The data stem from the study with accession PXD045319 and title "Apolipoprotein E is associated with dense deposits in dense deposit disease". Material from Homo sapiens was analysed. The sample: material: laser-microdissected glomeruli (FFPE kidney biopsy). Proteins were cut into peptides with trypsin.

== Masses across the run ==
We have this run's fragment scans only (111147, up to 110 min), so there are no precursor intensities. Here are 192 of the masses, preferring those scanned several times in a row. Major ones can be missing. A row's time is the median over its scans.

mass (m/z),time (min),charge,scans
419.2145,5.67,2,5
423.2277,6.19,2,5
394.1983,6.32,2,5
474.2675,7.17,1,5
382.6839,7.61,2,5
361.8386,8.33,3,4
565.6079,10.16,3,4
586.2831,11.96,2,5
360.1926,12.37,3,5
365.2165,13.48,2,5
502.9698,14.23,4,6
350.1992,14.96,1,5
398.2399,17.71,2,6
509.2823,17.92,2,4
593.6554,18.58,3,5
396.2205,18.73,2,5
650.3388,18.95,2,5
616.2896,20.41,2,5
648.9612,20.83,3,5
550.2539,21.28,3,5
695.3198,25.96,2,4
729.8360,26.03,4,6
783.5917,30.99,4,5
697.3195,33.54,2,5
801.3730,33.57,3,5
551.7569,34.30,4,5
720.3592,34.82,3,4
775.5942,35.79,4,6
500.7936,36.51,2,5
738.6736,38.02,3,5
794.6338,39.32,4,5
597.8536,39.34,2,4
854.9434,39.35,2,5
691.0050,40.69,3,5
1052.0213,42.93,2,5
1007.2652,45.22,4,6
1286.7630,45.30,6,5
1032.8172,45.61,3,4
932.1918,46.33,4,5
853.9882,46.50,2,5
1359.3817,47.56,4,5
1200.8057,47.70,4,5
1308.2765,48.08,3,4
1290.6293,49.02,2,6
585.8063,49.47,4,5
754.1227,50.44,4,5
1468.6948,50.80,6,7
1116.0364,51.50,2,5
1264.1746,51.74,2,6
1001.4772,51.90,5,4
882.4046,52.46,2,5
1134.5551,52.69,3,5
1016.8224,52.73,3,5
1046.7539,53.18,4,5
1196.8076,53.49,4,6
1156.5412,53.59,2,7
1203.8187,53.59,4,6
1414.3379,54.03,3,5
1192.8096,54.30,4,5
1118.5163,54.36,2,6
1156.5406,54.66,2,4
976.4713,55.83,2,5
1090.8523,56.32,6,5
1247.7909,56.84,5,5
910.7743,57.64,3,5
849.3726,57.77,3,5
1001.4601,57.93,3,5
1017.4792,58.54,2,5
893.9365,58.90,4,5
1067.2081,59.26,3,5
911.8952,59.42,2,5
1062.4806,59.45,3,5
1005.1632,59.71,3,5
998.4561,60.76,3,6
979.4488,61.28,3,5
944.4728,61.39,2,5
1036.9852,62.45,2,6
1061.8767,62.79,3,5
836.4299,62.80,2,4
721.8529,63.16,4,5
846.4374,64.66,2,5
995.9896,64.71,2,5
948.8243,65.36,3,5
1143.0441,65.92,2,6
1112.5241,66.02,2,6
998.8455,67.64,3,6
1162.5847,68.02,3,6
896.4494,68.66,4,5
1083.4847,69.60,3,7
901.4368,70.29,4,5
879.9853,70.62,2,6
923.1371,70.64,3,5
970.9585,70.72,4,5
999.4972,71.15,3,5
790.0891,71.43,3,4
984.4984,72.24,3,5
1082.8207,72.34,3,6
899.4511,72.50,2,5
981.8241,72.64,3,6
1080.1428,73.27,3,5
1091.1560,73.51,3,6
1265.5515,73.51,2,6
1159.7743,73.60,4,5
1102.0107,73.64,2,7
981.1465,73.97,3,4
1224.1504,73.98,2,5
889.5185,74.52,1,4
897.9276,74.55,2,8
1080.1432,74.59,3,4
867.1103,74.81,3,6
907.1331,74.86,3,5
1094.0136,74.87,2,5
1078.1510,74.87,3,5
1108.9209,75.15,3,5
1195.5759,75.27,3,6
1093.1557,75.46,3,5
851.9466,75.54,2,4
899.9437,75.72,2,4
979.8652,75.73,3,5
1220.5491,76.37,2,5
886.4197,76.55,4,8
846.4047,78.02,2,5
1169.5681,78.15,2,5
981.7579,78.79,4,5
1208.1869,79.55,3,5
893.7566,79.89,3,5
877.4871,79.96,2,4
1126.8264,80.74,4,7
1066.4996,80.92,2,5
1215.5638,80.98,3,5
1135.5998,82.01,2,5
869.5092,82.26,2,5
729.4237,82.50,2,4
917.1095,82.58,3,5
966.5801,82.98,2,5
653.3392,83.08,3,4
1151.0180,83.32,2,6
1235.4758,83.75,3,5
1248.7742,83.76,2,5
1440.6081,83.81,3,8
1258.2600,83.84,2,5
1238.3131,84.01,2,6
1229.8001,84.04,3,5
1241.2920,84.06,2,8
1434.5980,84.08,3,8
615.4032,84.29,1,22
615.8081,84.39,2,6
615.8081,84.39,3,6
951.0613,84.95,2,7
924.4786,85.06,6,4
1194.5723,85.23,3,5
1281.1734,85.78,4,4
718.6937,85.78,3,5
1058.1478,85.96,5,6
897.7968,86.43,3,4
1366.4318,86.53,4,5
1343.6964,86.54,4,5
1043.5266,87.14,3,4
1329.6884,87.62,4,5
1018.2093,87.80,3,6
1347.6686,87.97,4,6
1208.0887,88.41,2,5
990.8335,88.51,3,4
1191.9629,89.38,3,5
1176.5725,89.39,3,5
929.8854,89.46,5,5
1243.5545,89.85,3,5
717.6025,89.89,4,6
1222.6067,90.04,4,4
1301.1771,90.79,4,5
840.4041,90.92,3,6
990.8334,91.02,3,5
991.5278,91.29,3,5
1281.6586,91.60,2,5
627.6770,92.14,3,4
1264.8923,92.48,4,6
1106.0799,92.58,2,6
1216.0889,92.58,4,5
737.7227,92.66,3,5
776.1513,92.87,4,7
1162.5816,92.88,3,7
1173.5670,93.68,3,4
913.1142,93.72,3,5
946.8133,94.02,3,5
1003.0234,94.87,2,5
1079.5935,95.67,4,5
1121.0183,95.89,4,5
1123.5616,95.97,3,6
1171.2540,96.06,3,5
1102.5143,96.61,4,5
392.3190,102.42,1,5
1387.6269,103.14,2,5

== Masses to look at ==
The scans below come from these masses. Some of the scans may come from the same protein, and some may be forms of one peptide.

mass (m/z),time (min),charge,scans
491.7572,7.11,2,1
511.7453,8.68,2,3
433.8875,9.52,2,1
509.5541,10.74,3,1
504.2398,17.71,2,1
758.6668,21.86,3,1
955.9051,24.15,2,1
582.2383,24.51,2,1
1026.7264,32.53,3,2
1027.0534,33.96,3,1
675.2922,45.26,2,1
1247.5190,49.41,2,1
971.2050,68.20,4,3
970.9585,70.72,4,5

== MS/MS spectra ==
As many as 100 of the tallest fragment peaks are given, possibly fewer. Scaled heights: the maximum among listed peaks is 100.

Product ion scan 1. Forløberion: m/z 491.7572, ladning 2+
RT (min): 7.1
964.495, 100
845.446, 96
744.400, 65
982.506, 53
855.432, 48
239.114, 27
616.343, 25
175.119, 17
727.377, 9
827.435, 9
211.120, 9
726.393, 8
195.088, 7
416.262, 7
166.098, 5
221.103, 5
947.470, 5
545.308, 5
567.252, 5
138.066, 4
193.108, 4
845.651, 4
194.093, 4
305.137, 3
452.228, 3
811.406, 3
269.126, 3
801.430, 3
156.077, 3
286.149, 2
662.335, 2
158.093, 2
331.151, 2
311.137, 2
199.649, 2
Proposed sequence: HTQAELQR
P(correct): 99%
Other contenders: -
Source protein: Laminin subunit beta-2 (LAMB2, P55268)
Fragment assignments: {"158.093": "y1-NH3", "175.119": "y1", "211.120": "a2", "221.103": "b2-H2O", "239.114": "b2", "286.149": "y2-NH3", "416.262": "y3", "545.308": "y4", "567.252": "b5", "616.343": "y5", "726.393": "y6-H2O", "727.377": "y6-NH3", "744.400": "y6", "827.435": "y7-H2O", "845.446": "y7", "982.506": "parent"}

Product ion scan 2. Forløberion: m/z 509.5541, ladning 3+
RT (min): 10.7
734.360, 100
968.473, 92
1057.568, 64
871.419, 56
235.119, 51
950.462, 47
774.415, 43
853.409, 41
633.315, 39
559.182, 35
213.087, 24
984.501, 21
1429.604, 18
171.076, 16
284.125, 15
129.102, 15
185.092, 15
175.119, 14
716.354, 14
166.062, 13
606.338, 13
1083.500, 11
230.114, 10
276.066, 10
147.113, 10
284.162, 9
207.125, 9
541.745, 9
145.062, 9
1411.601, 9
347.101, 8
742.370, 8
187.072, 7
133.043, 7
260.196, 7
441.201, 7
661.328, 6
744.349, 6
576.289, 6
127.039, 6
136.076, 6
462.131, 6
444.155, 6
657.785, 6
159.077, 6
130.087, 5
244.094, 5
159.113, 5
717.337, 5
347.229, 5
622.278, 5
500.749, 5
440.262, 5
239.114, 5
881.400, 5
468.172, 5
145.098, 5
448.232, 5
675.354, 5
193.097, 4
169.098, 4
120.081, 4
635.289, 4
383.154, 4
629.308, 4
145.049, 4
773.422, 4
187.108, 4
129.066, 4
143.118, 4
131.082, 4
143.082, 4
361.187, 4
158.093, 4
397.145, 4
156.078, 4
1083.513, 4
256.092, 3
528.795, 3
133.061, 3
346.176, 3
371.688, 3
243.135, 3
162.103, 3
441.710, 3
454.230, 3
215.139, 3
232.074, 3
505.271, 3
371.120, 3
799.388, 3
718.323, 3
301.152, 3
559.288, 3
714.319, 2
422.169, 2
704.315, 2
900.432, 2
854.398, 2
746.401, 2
Proposed sequence: PDAC[Carbamidomethyl]DPHTGQC[Carbamidomethyl]LR
P(correct): 99%
Other contenders: -
Source protein: Laminin subunit beta-2 (LAMB2, P55268)
Fragment assignments: {"131.082": "internal-TG-CO", "133.043": "C(cam) immonium", "158.093": "y1-NH3", "159.077": "internal-TG", "175.119": "y1", "185.092": "a2", "187.072": "internal-DA", "207.125": "internal-PH-CO", "213.087": "b2", "232.074": "internal-AC[Carbamidomethyl]", "235.119": "internal-PH", "239.114": "internal-HT", "276.066": "internal-C[Carbamidomethyl]D", "284.125": "b3", "347.101": "internal-DAC[Carbamidomethyl]", "397.145": "b7^2", "444.155": "b4", "448.232": "y3", "462.131": "internal-DAC[Carbamidomethyl]D", "559.182": "b5", "576.289": "y4", "633.315": "y5", "657.785": "y11^2", "716.354": "y6-H2O", "717.337": "y6-NH3", "734.360": "y6", "853.409": "y7-H2O", "854.398": "y7-NH3", "871.419": "y7", "950.462": "y8-H2O", "968.473": "y8", "1083.500": "y9", "1429.604": "y12"}

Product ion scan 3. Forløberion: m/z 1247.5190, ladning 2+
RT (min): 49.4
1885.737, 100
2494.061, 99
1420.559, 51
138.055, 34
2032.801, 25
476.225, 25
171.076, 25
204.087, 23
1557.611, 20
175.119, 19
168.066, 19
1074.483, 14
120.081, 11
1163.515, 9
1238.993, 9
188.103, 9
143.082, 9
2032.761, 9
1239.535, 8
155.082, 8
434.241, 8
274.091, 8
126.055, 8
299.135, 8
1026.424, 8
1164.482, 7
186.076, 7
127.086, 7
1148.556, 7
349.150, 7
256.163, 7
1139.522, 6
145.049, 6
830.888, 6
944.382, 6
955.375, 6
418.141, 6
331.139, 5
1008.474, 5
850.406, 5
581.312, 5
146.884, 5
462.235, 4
Proposed sequence: GFSGIFPAC[Carbamidomethyl]HPC[Carbamidomethyl]HAC[Carbamidomethyl]FGDWDR
P(correct): 90%
Other contenders: -
Source protein: Laminin subunit beta-2 (LAMB2, P55268)
Fragment assignments: {"120.081": "F immonium", "175.119": "y1", "331.139": "b4-H2O", "349.150": "b4", "434.241": "a5", "462.235": "b5", "476.225": "y3", "955.375": "y7", "1074.483": "b10", "1238.993": "parent-NH3^2", "1420.559": "y11", "1557.611": "y12", "1885.737": "y15", "2032.801": "y16"}

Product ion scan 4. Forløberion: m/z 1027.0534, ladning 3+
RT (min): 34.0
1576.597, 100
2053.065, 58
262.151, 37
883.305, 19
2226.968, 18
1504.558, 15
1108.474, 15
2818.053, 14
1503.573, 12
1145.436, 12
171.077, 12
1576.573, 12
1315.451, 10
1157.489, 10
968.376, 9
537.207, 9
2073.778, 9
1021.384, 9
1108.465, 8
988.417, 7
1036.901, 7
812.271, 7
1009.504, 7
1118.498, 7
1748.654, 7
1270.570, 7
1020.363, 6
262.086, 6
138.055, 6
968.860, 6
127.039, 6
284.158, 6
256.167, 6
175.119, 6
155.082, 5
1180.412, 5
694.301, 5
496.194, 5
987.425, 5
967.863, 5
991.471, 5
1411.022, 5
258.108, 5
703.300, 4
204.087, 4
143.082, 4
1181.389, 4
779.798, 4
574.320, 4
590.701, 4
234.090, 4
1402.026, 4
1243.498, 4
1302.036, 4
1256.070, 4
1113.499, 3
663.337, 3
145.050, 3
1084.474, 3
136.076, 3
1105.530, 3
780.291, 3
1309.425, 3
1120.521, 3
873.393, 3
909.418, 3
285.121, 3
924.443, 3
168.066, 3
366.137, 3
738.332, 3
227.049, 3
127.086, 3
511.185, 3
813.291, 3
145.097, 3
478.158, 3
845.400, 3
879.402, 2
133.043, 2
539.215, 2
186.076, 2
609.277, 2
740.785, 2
Proposed sequence: TC[Carbamidomethyl]SEC[Carbamidomethyl]QELHWGDPGLQ[Deamidated]C[Carbamidomethyl]HAC[Carbamidomethyl]DC[Carbamidomethyl]DSR
P(correct): 98%
Other contenders: -
Source protein: Laminin subunit beta-2 (LAMB2, P55268)
Fragment assignments: {"127.086": "internal-PG-CO", "133.043": "C(cam) immonium", "155.082": "internal-PG", "175.119": "y1", "234.090": "a2", "258.108": "internal-QE", "262.086": "b2", "262.151": "y2", "478.158": "b4", "496.194": "internal-HWGD", "537.207": "y4", "590.701": "y9^2", "694.301": "internal-PGLQ[Deamidated]C[Carbamidomethyl]H", "779.798": "y13-H2O^2", "780.291": "y13-NH3^2", "812.271": "y6", "883.305": "y7", "967.863": "y16^2", "1020.363": "y8", "1021.384": "parent-NH3^3", "1145.436": "b9", "1180.412": "y9", "1309.425": "y10", "1503.573": "b12", "1576.597": "y13", "1748.654": "y15", "2818.053": "b23"}

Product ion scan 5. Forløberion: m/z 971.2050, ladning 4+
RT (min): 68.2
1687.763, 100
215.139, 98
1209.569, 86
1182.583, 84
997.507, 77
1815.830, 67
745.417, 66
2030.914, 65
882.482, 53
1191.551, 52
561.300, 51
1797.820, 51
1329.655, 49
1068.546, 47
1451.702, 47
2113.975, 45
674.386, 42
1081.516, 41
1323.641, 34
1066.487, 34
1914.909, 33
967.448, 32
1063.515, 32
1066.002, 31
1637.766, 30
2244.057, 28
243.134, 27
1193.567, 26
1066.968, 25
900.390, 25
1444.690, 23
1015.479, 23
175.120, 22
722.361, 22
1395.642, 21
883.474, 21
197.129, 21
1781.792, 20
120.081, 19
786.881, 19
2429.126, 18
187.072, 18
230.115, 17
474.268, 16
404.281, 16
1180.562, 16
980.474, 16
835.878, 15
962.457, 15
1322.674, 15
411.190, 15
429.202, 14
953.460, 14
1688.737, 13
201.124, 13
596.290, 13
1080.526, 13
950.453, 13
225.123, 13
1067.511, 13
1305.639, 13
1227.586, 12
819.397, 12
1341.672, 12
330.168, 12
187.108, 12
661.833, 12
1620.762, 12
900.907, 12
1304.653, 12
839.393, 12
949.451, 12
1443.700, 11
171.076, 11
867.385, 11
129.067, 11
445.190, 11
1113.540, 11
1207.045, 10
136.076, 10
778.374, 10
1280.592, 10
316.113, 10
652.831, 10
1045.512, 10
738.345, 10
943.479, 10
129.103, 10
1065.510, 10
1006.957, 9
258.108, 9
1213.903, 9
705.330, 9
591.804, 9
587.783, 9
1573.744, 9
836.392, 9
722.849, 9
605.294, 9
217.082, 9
Proposed sequence: EIGEATEHLTQLEADLTDVQDENFNAN[Deamidated]HALSGLER as its M+1 isotope
P(correct): 35%
Other contenders: EIGEATEHLTQLEADLTDVQ[Deamidated]DENFNAN[Deamidated]HALSGLER, 15%; EIGEATEHLTQLEADLTDVQDEN[Deamidated]FNAN[Deamidated]HALSGLER, 5%
Source protein: Laminin subunit beta-2 (LAMB2, P55268), if the peptide is right
Fragment assignments for the first candidate: {"120.081": "F immonium", "175.120": "y1", "187.072": "internal-GE", "201.124": "internal-LS", "215.139": "a2", "217.082": "internal-TD", "225.123": "b2-H2O", "230.115": "internal-TQ", "243.134": "b2", "258.108": "internal-GEA", "316.113": "internal-EAD", "330.168": "internal-DLT", "411.190": "b4-H2O", "429.202": "b4", "445.190": "internal-DLTD", "474.268": "y4", "561.300": "y5", "591.804": "y11^2", "596.290": "b11-H2O^2", "605.294": "b11^2", "652.831": "b12-H2O^2", "661.833": "b12^2", "674.386": "y6", "722.361": "y13^2", "745.417": "y7", "778.374": "y14-NH3^2", "786.881": "y14^2", "819.397": "b15^2", "835.878": "y15-NH3^2", "839.393": "a8", "867.385": "b8", "882.482": "y8", "949.451": "y17-NH3^2", "962.457": "b9-H2O", "980.474": "b9", "997.507": "y9", "1006.957": "y18-NH3^2", "1015.479": "y18^2", "1063.515": "b10-H2O", "1066.002": "y19^2", "1068.546": "y10", "1081.516": "b10", "1113.540": "y20-H2O^2", "1182.583": "y11", "1191.551": "b11-H2O", "1207.045": "y22-NH3^2", "1209.569": "b11", "1304.653": "b12-H2O", "1305.639": "b12-NH3", "1322.674": "b12", "1329.655": "y12", "1443.700": "y13", "1451.702": "b13", "1620.762": "b15-NH3", "1637.766": "b15", "1687.763": "y15", "1797.820": "y16-H2O", "1815.830": "y16", "1914.909": "y17", "2113.975": "y19-NH3", "2244.057": "y20"}

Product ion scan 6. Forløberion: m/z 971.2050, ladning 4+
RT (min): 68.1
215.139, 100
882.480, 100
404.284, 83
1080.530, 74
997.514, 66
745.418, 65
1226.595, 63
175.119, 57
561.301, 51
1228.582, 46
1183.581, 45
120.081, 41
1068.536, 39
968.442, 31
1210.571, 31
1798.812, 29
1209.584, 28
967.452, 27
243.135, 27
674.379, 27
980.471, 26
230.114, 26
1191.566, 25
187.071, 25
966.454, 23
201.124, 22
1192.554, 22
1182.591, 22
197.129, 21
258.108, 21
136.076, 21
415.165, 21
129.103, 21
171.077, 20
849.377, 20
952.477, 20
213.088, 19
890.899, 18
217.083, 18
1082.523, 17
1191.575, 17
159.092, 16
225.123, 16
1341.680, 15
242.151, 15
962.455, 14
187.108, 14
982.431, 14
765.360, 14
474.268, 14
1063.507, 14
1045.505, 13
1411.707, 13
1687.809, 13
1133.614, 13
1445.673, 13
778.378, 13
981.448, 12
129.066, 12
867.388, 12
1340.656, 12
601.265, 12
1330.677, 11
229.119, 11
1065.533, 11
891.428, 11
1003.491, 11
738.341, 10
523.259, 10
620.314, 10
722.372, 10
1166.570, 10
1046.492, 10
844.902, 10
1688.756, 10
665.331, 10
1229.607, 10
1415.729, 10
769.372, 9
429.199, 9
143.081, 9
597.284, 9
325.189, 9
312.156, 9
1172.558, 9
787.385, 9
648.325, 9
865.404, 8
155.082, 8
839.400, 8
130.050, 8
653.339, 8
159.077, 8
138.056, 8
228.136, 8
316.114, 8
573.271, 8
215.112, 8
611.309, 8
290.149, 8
Proposed sequence: EIGEATEHLTQLEADLTDVQDEN[Deamidated]FNAN[Deamidated]HALSGLER
P(correct): 75%
Other contenders: EIGEATEHLTQLEADLTDVQDENFN[Deamidated]AN[Deamidated]HALSGLER, 5%; EIGEATEHLTQLEADLTDVQ[Deamidated]DENFNAN[Deamidated]HALSGLER, 5%
Source protein: Laminin subunit beta-2 (LAMB2, P55268)
Fragment assignments for the first candidate: {"120.081": "F immonium", "159.077": "internal-GE-CO", "175.119": "y1", "187.071": "internal-GE", "201.124": "internal-LS", "215.139": "a2", "217.083": "internal-TD", "225.123": "b2-H2O", "228.136": "internal-VQ", "229.119": "internal-DL", "230.114": "internal-TQ", "242.151": "internal-QL", "243.135": "b2", "258.108": "internal-GEA", "316.114": "internal-EAD", "429.199": "b4", "474.268": "y4", "561.301": "y5", "665.331": "y12^2", "674.379": "y6", "745.418": "y7", "849.377": "b8-H2O", "867.388": "b8", "882.480": "y8", "952.477": "a9", "962.455": "b9-H2O", "980.471": "b9", "997.514": "y9", "1063.507": "b10-H2O", "1068.536": "y10", "1182.591": "y11", "1191.566": "b11-H2O", "1192.554": "b11-NH3", "1209.584": "b11", "1210.571": "b22-H2O^2", "1688.756": "y15", "1798.812": "y16-H2O"}

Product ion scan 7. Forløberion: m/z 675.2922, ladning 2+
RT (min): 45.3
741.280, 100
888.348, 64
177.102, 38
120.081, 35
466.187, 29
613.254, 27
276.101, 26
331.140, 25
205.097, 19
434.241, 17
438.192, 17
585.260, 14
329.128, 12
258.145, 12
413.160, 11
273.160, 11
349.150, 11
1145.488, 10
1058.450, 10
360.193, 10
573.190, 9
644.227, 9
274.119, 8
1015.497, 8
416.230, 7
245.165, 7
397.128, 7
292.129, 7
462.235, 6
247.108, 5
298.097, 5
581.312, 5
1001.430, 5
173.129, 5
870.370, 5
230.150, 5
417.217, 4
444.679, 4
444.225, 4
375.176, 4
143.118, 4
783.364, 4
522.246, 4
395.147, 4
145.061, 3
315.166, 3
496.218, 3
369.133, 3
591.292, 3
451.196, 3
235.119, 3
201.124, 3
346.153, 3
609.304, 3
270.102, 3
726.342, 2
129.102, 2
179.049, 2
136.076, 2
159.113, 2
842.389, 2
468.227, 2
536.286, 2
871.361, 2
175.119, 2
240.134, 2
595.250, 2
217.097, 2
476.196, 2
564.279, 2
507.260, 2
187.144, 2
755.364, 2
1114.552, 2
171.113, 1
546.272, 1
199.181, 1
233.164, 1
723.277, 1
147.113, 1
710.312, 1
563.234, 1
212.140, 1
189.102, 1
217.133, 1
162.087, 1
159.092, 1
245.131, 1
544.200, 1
Relative to scan 3, the neutral mass is about 1144.45 Da lighter. Recurring here: that scan's b4 and b5. Shifted by that mass: scan 3's y11 to 276.101 (y2 here), y12 to 413.160 (y3 here), y15 to 741.280 (y6 here), y16 to 888.348 (y7 here).
Proposed sequence: GFSGIFPAC[Carbamidomethyl]HPC[Carbamidomethyl]
P(correct): 99%
Other contenders: -
Source protein: Laminin subunit beta-2 (LAMB2, P55268)
Fragment assignments: {"120.081": "F immonium", "143.118": "internal-GI-CO", "145.061": "internal-SG", "171.113": "internal-GI", "177.102": "a2", "179.049": "y1", "205.097": "b2", "235.119": "internal-HP", "240.134": "internal-SGI-H2O", "258.145": "internal-SGI", "270.102": "internal-C[Carbamidomethyl]H-CO", "274.119": "b3-H2O", "276.101": "y2", "292.129": "b3", "298.097": "internal-C[Carbamidomethyl]H", "329.128": "internal-PAC[Carbamidomethyl]", "331.140": "b4-H2O", "349.150": "b4", "369.133": "internal-AC[Carbamidomethyl]H", "395.147": "y3-H2O", "413.160": "y3", "434.241": "a5", "444.225": "b5-H2O", "444.679": "y7^2", "462.235": "b5", "466.187": "internal-PAC[Carbamidomethyl]H", "476.196": "internal-FPAC[Carbamidomethyl]", "573.190": "y4", "581.312": "a6", "591.292": "b6-H2O", "609.304": "b6", "644.227": "y5", "741.280": "y6", "888.348": "y7", "1001.430": "y8", "1058.450": "y9", "1145.488": "y10"}

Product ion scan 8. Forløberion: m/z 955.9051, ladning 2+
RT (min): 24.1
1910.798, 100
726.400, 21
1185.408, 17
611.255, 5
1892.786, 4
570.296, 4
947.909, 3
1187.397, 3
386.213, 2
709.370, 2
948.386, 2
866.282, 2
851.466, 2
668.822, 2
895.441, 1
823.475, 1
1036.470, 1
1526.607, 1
Proposed sequence: C[Pyro-carbamidomethyl]EAC[Carbamidomethyl]APGHFGDPSRPGGR
P(correct): 35%
Other contenders: -
Source protein: Laminin subunit beta-2 (LAMB2, P55268), if the peptide is right
Fragment assignments: {"386.213": "y4", "611.255": "internal-PGHFGD", "668.822": "y13^2", "709.370": "y7-NH3", "726.400": "y7", "866.282": "b8", "1185.408": "b11", "1910.798": "parent"}

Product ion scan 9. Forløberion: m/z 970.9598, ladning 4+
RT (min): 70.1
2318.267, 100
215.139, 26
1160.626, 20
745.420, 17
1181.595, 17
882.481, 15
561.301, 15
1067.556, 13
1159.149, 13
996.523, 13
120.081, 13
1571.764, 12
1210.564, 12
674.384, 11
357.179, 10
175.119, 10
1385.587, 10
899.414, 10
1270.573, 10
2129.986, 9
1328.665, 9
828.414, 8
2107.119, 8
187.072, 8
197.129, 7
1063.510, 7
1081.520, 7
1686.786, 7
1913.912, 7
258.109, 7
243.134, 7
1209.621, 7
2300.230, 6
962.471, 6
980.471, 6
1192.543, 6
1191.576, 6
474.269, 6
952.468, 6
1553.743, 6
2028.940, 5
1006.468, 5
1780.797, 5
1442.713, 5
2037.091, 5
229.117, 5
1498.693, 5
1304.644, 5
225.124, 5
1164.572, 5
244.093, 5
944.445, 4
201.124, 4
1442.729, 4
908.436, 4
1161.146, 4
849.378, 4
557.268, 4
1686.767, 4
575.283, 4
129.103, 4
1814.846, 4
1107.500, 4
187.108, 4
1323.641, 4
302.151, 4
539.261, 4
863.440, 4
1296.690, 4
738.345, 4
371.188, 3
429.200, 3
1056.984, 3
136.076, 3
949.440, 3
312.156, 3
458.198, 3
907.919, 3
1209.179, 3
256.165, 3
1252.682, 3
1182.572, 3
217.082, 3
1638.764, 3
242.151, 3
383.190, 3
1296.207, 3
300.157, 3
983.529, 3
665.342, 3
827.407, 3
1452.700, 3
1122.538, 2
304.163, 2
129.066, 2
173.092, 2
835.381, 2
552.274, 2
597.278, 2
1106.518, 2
Proposed sequence: EIGEATEHLTQ[Deamidated]LEADLTDVQDENFNANHALSGLER
P(correct): 95%
Other contenders: -
Source protein: Laminin subunit beta-2 (LAMB2, P55268)
Fragment assignments: {"120.081": "F immonium", "173.092": "internal-AT", "175.119": "y1", "187.072": "internal-GE", "201.124": "internal-LS", "215.139": "a2", "217.082": "internal-TD", "225.124": "b2-H2O", "229.117": "internal-DL", "243.134": "b2", "244.093": "internal-QD", "258.109": "internal-GEA", "300.157": "b3", "304.163": "y2", "429.200": "b4", "474.269": "y4", "561.301": "y5", "597.278": "b11-NH3^2", "674.384": "y6", "745.420": "y7", "835.381": "y15-NH3^2", "849.378": "b8-H2O", "882.481": "y8", "899.414": "y16-NH3^2", "907.919": "y16^2", "962.471": "b9-H2O", "980.471": "b9", "996.523": "y9", "1006.468": "y18-NH3^2", "1056.984": "y19-NH3^2", "1063.510": "b10-H2O", "1067.556": "y10", "1081.520": "b10", "1107.500": "b30^3", "1164.572": "y11-NH3", "1181.595": "y11", "1182.572": "a11", "1192.543": "b11-H2O", "1210.564": "b11", "1270.573": "y23-H2O^2", "1323.641": "b12", "1328.665": "y12", "1442.713": "y13", "1452.700": "b13", "1553.743": "y14-H2O", "1571.764": "y14", "1638.764": "b15", "1686.786": "y15", "1780.797": "b33-NH3^2", "1814.846": "y16", "1913.912": "y17", "2028.940": "y18", "2129.986": "y19"}

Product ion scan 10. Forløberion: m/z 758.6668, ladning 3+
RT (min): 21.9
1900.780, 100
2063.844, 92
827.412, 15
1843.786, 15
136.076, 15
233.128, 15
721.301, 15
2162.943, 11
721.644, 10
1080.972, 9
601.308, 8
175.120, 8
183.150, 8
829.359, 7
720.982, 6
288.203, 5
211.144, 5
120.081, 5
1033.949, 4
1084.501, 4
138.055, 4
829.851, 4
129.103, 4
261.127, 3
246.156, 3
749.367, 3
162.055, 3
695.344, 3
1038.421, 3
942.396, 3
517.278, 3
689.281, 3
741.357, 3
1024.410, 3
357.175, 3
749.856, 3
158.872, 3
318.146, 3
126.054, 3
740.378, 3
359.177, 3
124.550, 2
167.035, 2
Proposed sequence: LPYGGQ[Deamidated]C[Carbamidomethyl]RPC[Carbamidomethyl]PC[Carbamidomethyl]PEGPGSQR
P(correct): 85%
Other contenders: -
Source protein: Laminin subunit beta-2 (LAMB2, P55268)
Fragment assignments: {"136.076": "Y immonium", "175.120": "y1", "183.150": "a2", "211.144": "b2", "233.128": "internal-PY-CO", "261.127": "internal-PY", "318.146": "internal-PYG", "601.308": "y6", "827.412": "y8", "829.359": "y14^2", "942.396": "y17-NH3^2", "1080.972": "y19^2", "1084.501": "y10", "1843.786": "y16", "1900.780": "y17", "2063.844": "y18"}

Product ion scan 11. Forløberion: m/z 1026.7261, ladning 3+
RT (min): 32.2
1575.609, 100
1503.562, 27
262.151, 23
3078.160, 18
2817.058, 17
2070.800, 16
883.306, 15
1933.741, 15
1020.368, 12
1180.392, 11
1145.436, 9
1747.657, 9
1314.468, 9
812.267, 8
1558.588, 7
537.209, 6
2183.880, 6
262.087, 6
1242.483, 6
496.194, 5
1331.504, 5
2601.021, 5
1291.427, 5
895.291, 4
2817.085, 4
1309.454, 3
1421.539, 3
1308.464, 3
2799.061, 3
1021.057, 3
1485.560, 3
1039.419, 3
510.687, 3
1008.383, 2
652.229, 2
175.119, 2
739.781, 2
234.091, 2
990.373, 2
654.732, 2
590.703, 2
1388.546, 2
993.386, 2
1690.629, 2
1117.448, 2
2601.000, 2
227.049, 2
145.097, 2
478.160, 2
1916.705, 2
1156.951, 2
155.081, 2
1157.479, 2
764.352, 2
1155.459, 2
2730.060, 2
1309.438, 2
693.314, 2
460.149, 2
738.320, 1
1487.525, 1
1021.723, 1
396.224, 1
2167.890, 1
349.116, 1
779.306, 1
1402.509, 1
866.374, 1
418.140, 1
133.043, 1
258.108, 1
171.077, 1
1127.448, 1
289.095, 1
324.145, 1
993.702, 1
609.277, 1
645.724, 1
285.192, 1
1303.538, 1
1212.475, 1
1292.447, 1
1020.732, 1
Compared with scan 4, this peptide measures about 0.98 Da lighter. Recurring here: scan 4's y1, y2, y4, y6, y7, y8, y9 and y9^2. Shifted by that mass: that scan's b23 to 2817.058, y10 to 1308.464, y13 to 1575.609, y15 to 1747.657.
Proposed sequence: TC[Carbamidomethyl]SEC[Carbamidomethyl]QELHWGDPGLQC[Carbamidomethyl]HAC[Carbamidomethyl]DC[Carbamidomethyl]DSR
P(correct): 99%
Other contenders: -
Source protein: Laminin subunit beta-2 (LAMB2, P55268)
Fragment assignments: {"133.043": "C(cam) immonium", "155.081": "internal-PG", "175.119": "y1", "234.091": "a2", "258.108": "internal-QE", "262.087": "b2", "262.151": "y2", "289.095": "internal-C[Carbamidomethyl]Q", "324.145": "internal-HW", "349.116": "b3", "396.224": "internal-PGLQ", "418.140": "internal-EC[Carbamidomethyl]Q", "460.149": "b4-H2O", "478.160": "b4", "496.194": "internal-HWGD", "510.687": "y8^2", "537.209": "y4", "590.703": "y9^2", "645.724": "y10-H2O^2", "652.229": "y5", "654.732": "y10^2", "693.314": "internal-PGLQC[Carbamidomethyl]H", "739.781": "y12^2", "779.306": "y13-H2O^2", "812.267": "y6", "883.306": "y7", "895.291": "b7", "990.373": "b8-H2O", "1008.383": "b8", "1020.368": "y8", "1020.732": "parent-H2O^3", "1021.057": "parent-NH3^3", "1117.448": "a9", "1145.436": "b9", "1156.951": "y19^2", "1180.392": "y9", "1212.475": "y20-NH3^2", "1291.427": "y10-NH3", "1308.464": "y10", "1331.504": "b10", "1388.546": "b11", "1421.539": "y11", "1485.560": "b12-H2O", "1503.562": "b12", "1558.588": "y13-NH3", "1575.609": "y13", "1690.629": "y14", "1747.657": "y15", "1916.705": "y16-NH3", "1933.741": "y16", "2070.800": "y17", "2183.880": "y18", "2601.021": "y21", "2730.060": "y22", "2817.058": "b23", "2817.085": "y23", "3078.160": "parent"}

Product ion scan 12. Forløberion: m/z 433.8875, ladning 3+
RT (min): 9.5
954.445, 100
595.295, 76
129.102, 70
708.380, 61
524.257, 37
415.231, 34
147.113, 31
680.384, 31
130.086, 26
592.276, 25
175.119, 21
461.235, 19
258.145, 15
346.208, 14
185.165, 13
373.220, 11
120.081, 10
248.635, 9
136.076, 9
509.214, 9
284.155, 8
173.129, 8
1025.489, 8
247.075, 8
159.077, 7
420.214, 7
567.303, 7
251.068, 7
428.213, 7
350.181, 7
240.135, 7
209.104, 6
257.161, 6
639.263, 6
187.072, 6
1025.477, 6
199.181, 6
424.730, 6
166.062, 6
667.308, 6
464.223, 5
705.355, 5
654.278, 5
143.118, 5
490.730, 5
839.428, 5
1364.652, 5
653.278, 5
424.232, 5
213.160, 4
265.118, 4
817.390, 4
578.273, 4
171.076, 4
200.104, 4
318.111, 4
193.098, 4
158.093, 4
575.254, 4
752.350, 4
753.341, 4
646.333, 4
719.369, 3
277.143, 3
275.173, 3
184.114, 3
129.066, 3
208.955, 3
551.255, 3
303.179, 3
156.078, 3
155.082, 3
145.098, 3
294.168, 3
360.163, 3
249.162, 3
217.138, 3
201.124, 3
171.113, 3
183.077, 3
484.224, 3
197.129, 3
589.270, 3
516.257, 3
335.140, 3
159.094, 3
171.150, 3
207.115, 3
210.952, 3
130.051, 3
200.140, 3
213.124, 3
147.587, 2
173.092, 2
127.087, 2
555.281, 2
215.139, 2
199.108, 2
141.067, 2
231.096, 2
Proposed sequence: HRTEALMDAQK
P(correct): 99%
Other contenders: -
Source protein: Laminin subunit beta-2 (LAMB2, P55268)
Fragment assignments: {"129.102": "y1-H2O", "130.086": "y1-NH3", "147.113": "y1", "147.587": "b2^2", "159.077": "internal-DA-CO", "187.072": "internal-DA", "200.104": "internal-AQ", "231.096": "internal-TE", "247.075": "internal-MD", "257.161": "y2-H2O", "258.145": "y2-NH3", "275.173": "y2", "277.143": "b2-NH3", "294.168": "b2", "318.111": "internal-MDA", "346.208": "y3", "420.214": "b7^2", "428.213": "parent-NH3^3", "461.235": "y4", "524.257": "b4", "567.303": "a5", "575.254": "y5-NH3", "578.273": "b5-NH3", "592.276": "y5", "595.295": "b5", "680.384": "a6", "705.355": "y6", "708.380": "b6", "839.428": "b7", "954.445": "b8", "1025.489": "b9"}

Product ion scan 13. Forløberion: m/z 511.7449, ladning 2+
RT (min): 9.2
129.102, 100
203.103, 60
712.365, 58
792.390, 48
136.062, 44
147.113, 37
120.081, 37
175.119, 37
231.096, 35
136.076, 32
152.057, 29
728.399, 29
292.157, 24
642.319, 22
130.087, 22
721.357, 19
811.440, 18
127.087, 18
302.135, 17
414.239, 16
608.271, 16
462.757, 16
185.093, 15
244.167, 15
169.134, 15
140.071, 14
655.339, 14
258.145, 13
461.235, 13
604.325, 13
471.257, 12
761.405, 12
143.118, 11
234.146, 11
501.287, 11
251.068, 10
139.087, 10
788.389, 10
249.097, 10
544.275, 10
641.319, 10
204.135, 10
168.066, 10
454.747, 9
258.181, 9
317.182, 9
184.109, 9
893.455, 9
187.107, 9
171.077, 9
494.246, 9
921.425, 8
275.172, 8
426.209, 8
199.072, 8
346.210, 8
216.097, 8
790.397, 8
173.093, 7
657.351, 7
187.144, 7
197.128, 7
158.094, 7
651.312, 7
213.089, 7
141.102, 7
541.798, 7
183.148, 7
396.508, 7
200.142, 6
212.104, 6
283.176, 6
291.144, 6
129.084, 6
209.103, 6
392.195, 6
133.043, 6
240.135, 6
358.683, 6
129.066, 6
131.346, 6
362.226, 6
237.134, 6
Against scan 12, the neutral mass is about 277.17 Da lighter. Recurring here: that scan's y1, y2, y3 and y4.
Proposed sequence: TEALM[Oxidation]DAQK
P(correct): 99%
Other contenders: -
Source protein: Laminin subunit beta-2 (LAMB2, P55268)
Fragment assignments: {"129.102": "y1-H2O", "130.087": "y1-NH3", "147.113": "y1", "203.103": "a2", "213.089": "b2-H2O", "231.096": "b2", "258.145": "y2-NH3", "275.172": "y2", "302.135": "b3", "346.210": "y3", "461.235": "y4", "544.275": "y5-CH4SO", "608.271": "y5", "721.357": "y6", "728.399": "y7-CH4SO", "792.390": "y7", "921.425": "y8"}

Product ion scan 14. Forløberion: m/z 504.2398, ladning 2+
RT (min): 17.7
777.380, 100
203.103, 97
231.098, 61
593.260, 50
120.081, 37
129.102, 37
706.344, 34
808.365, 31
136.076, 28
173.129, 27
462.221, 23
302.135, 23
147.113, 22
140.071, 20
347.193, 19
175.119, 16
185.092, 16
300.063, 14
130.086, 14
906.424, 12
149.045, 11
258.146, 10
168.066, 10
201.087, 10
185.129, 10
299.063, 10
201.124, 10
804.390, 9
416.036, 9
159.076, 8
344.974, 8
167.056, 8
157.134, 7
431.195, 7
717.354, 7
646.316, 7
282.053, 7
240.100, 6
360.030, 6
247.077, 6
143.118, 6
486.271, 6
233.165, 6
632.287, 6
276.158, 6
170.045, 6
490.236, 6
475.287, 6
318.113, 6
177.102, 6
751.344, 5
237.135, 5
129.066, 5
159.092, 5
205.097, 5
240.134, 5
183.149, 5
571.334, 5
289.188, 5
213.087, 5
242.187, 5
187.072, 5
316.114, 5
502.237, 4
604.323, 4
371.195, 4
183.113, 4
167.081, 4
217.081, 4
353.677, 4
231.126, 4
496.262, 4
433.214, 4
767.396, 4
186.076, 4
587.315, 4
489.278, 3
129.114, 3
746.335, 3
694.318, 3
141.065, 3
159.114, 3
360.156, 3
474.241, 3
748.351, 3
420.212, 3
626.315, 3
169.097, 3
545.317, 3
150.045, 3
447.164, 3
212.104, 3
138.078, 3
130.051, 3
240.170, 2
Relative to scan 13, this peptide measures about 15.01 Da lighter. Shared peaks include scan 13's b2, b3 and y1. Shifted by that mass: that scan's y5 to 593.260, y6 to 706.344, y7 to 777.380, y8 to 906.424.
Proposed sequence: TEALMDAQ[Deamidated]K
P(correct): 99%
Other contenders: -
Source protein: Laminin subunit beta-2 (LAMB2, P55268)
Fragment assignments: {"129.102": "y1-H2O", "130.086": "y1-NH3", "147.113": "y1", "157.134": "internal-AL-CO", "159.076": "internal-DA-CO", "185.129": "internal-AL", "187.072": "internal-DA", "201.087": "internal-EA", "203.103": "a2", "213.087": "b2-H2O", "231.098": "b2", "247.077": "internal-MD", "258.146": "y2-H2O", "276.158": "y2", "302.135": "b3", "316.114": "internal-DAQ[Deamidated]", "318.113": "internal-MDA", "347.193": "y3", "353.677": "y6^2", "360.156": "internal-LMD", "431.195": "internal-ALMD", "462.221": "y4", "593.260": "y5", "706.344": "y6", "777.380": "y7", "906.424": "y8"}

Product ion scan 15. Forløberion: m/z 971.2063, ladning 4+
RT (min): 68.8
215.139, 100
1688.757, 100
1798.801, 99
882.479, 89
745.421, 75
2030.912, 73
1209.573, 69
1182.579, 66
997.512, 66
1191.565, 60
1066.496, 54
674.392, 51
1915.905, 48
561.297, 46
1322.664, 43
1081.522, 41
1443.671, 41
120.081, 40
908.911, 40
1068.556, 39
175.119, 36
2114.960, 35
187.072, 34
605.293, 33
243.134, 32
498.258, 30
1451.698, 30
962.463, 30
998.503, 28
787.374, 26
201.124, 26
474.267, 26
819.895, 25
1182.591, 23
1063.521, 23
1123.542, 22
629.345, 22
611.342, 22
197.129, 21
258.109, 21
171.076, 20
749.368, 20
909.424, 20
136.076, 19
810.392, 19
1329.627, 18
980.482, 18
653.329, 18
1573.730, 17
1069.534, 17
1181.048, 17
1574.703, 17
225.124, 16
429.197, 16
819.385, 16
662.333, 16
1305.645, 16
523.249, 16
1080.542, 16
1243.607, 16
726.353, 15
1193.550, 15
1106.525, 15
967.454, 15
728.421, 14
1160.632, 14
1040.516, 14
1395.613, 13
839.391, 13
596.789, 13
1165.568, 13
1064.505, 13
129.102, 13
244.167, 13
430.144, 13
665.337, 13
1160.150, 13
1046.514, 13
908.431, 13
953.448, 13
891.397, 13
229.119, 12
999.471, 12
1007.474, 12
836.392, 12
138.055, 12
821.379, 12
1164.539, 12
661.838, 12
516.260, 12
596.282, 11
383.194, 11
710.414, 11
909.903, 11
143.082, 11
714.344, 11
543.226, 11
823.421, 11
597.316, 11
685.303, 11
Compared with scan 9, this peptide measures about 0.99 Da heavier. Shared peaks include that scan's b9, b10, y1, y4, y5, y6, y7 and y8. Shifted by that mass: scan 9's y9 to 997.512, y10 to 1068.556, y11 to 1182.591.
Proposed sequence: EIGEATEHLTQLEADLTDVQDEN[Deamidated]FNAN[Deamidated]HALSGLER
P(correct): 95%
Other contenders: -
Source protein: Laminin subunit beta-2 (LAMB2, P55268)
Fragment assignments: {"120.081": "F immonium", "175.119": "y1", "187.072": "internal-GE", "201.124": "internal-LS", "215.139": "a2", "225.124": "b2-H2O", "229.119": "internal-DL", "243.134": "b2", "258.109": "internal-GEA", "429.197": "b4", "474.267": "y4", "561.297": "y5", "596.282": "b11-H2O^2", "596.789": "b11-NH3^2", "605.293": "b11^2", "653.329": "b12-NH3^2", "661.838": "b12^2", "665.337": "y12^2", "674.392": "y6", "714.344": "y13-NH3^2", "726.353": "b13^2", "745.421": "y7", "787.374": "y14^2", "810.392": "b15-H2O^2", "819.385": "b15^2", "882.479": "y8", "908.911": "y16^2", "962.463": "b9-H2O", "980.482": "b9", "997.512": "y9", "1063.521": "b10-H2O", "1066.496": "y19^2", "1068.556": "y10", "1081.522": "b10", "1165.568": "y11-NH3", "1182.591": "y11", "1191.565": "b11-H2O", "1193.550": "b33^3", "1209.573": "b11", "1305.645": "b12-NH3", "1322.664": "b12", "1451.698": "b13", "1573.730": "y14", "1688.757": "y15", "1798.801": "y16-H2O", "1915.905": "y17", "2030.912": "y18", "2114.960": "y19-NH3"}

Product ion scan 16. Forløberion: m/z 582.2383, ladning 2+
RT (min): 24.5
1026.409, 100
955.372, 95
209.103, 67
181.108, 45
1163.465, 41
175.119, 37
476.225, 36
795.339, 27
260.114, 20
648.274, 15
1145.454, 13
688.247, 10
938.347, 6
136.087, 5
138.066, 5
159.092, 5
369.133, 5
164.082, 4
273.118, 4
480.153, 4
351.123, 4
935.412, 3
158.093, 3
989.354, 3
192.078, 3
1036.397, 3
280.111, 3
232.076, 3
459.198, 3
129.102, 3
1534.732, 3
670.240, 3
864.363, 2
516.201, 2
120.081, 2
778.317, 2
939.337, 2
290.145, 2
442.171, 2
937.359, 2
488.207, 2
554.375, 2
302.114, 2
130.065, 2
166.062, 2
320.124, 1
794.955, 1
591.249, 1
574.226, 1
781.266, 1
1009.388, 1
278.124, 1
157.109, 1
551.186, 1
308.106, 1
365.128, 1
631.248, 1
Relative to scan 3, the neutral mass is about 1330.56 Da lighter. Recurring here: scan 3's y1, y3 and y7.
Proposed sequence: HAC[Carbamidomethyl]FGDWDR
P(correct): 99%
Other contenders: -
Source protein: Laminin subunit beta-2 (LAMB2, P55268)
Fragment assignments: {"120.081": "F immonium", "157.109": "y1-H2O", "158.093": "y1-NH3", "159.092": "W immonium", "175.119": "y1", "181.108": "a2", "209.103": "b2", "232.076": "internal-AC[Carbamidomethyl]", "273.118": "y2-NH3", "280.111": "internal-C[Carbamidomethyl]F-CO", "290.145": "y2", "302.114": "internal-DW", "308.106": "internal-C[Carbamidomethyl]F", "320.124": "internal-FGD", "351.123": "b3-H2O", "365.128": "internal-C[Carbamidomethyl]FG", "369.133": "b3", "459.198": "y3-NH3", "476.225": "y3", "480.153": "internal-C[Carbamidomethyl]FGD", "488.207": "a4", "516.201": "b4", "574.226": "y4-NH3", "591.249": "y4", "631.248": "y5-NH3", "648.274": "y5", "670.240": "b6-H2O", "688.247": "b6", "778.317": "y6-NH3", "795.339": "y6", "937.359": "y7-H2O", "938.347": "y7-NH3", "955.372": "y7", "989.354": "b8", "1009.388": "y8-NH3", "1026.409": "y8", "1163.465": "parent"}

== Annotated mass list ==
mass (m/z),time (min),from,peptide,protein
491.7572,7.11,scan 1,HTQAELQR,LAMB2
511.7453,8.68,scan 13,TEALM[Oxidation]DAQK,LAMB2
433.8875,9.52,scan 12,HRTEALMDAQK,LAMB2
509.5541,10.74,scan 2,PDAC[Carbamidomethyl]DPHTGQC[Carbamidomethyl]LR,LAMB2
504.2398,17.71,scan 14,TEALMDAQ[Deamidated]K,LAMB2
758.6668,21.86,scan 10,LPYGGQ[Deamidated]C[Carbamidomethyl]RPC[Carbamidomethyl]PC[Carbamidomethyl]PEGPGSQR,LAMB2
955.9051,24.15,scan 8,C[Pyro-carbamidomethyl]EAC[Carbamidomethyl]APGHFGDPSRPGGR (only a guess),"LAMB2, if the peptide is right"
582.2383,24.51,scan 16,HAC[Carbamidomethyl]FGDWDR,LAMB2
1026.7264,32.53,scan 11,TC[Carbamidomethyl]SEC[Carbamidomethyl]QELHWGDPGLQC[Carbamidomethyl]HAC[Carbamidomethyl]DC[Carbamidomethyl]DSR,LAMB2
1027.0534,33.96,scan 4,TC[Carbamidomethyl]SEC[Carbamidomethyl]QELHWGDPGLQ[Deamidated]C[Carbamidomethyl]HAC[Carbamidomethyl]DC[Carbamidomethyl]DSR,LAMB2
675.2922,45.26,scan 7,GFSGIFPAC[Carbamidomethyl]HPC[Carbamidomethyl],LAMB2
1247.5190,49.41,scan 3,GFSGIFPAC[Carbamidomethyl]HPC[Carbamidomethyl]HAC[Carbamidomethyl]FGDWDR,LAMB2
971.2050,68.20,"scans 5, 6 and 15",EIGEATEHLTQLEADLTDVQDEN[Deamidated]FNAN[Deamidated]HALSGLER,LAMB2
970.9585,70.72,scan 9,EIGEATEHLTQ[Deamidated]LEADLTDVQDENFNANHALSGLER,LAMB2

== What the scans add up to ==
- Scans 1, 2, 3, 4, 6, 7, 9, 10, 11, 12, 13, 14, 15 and 16: 10 peptides of Laminin subunit beta-2 (LAMB2, P55268). These scans cover residues 918-937, 997-1009, 1124-1148, 1179-1199, 1268-1302, 1366-1376 and 1458-1465 of its 1798 residues. Scans 5 and 8 may belong here too.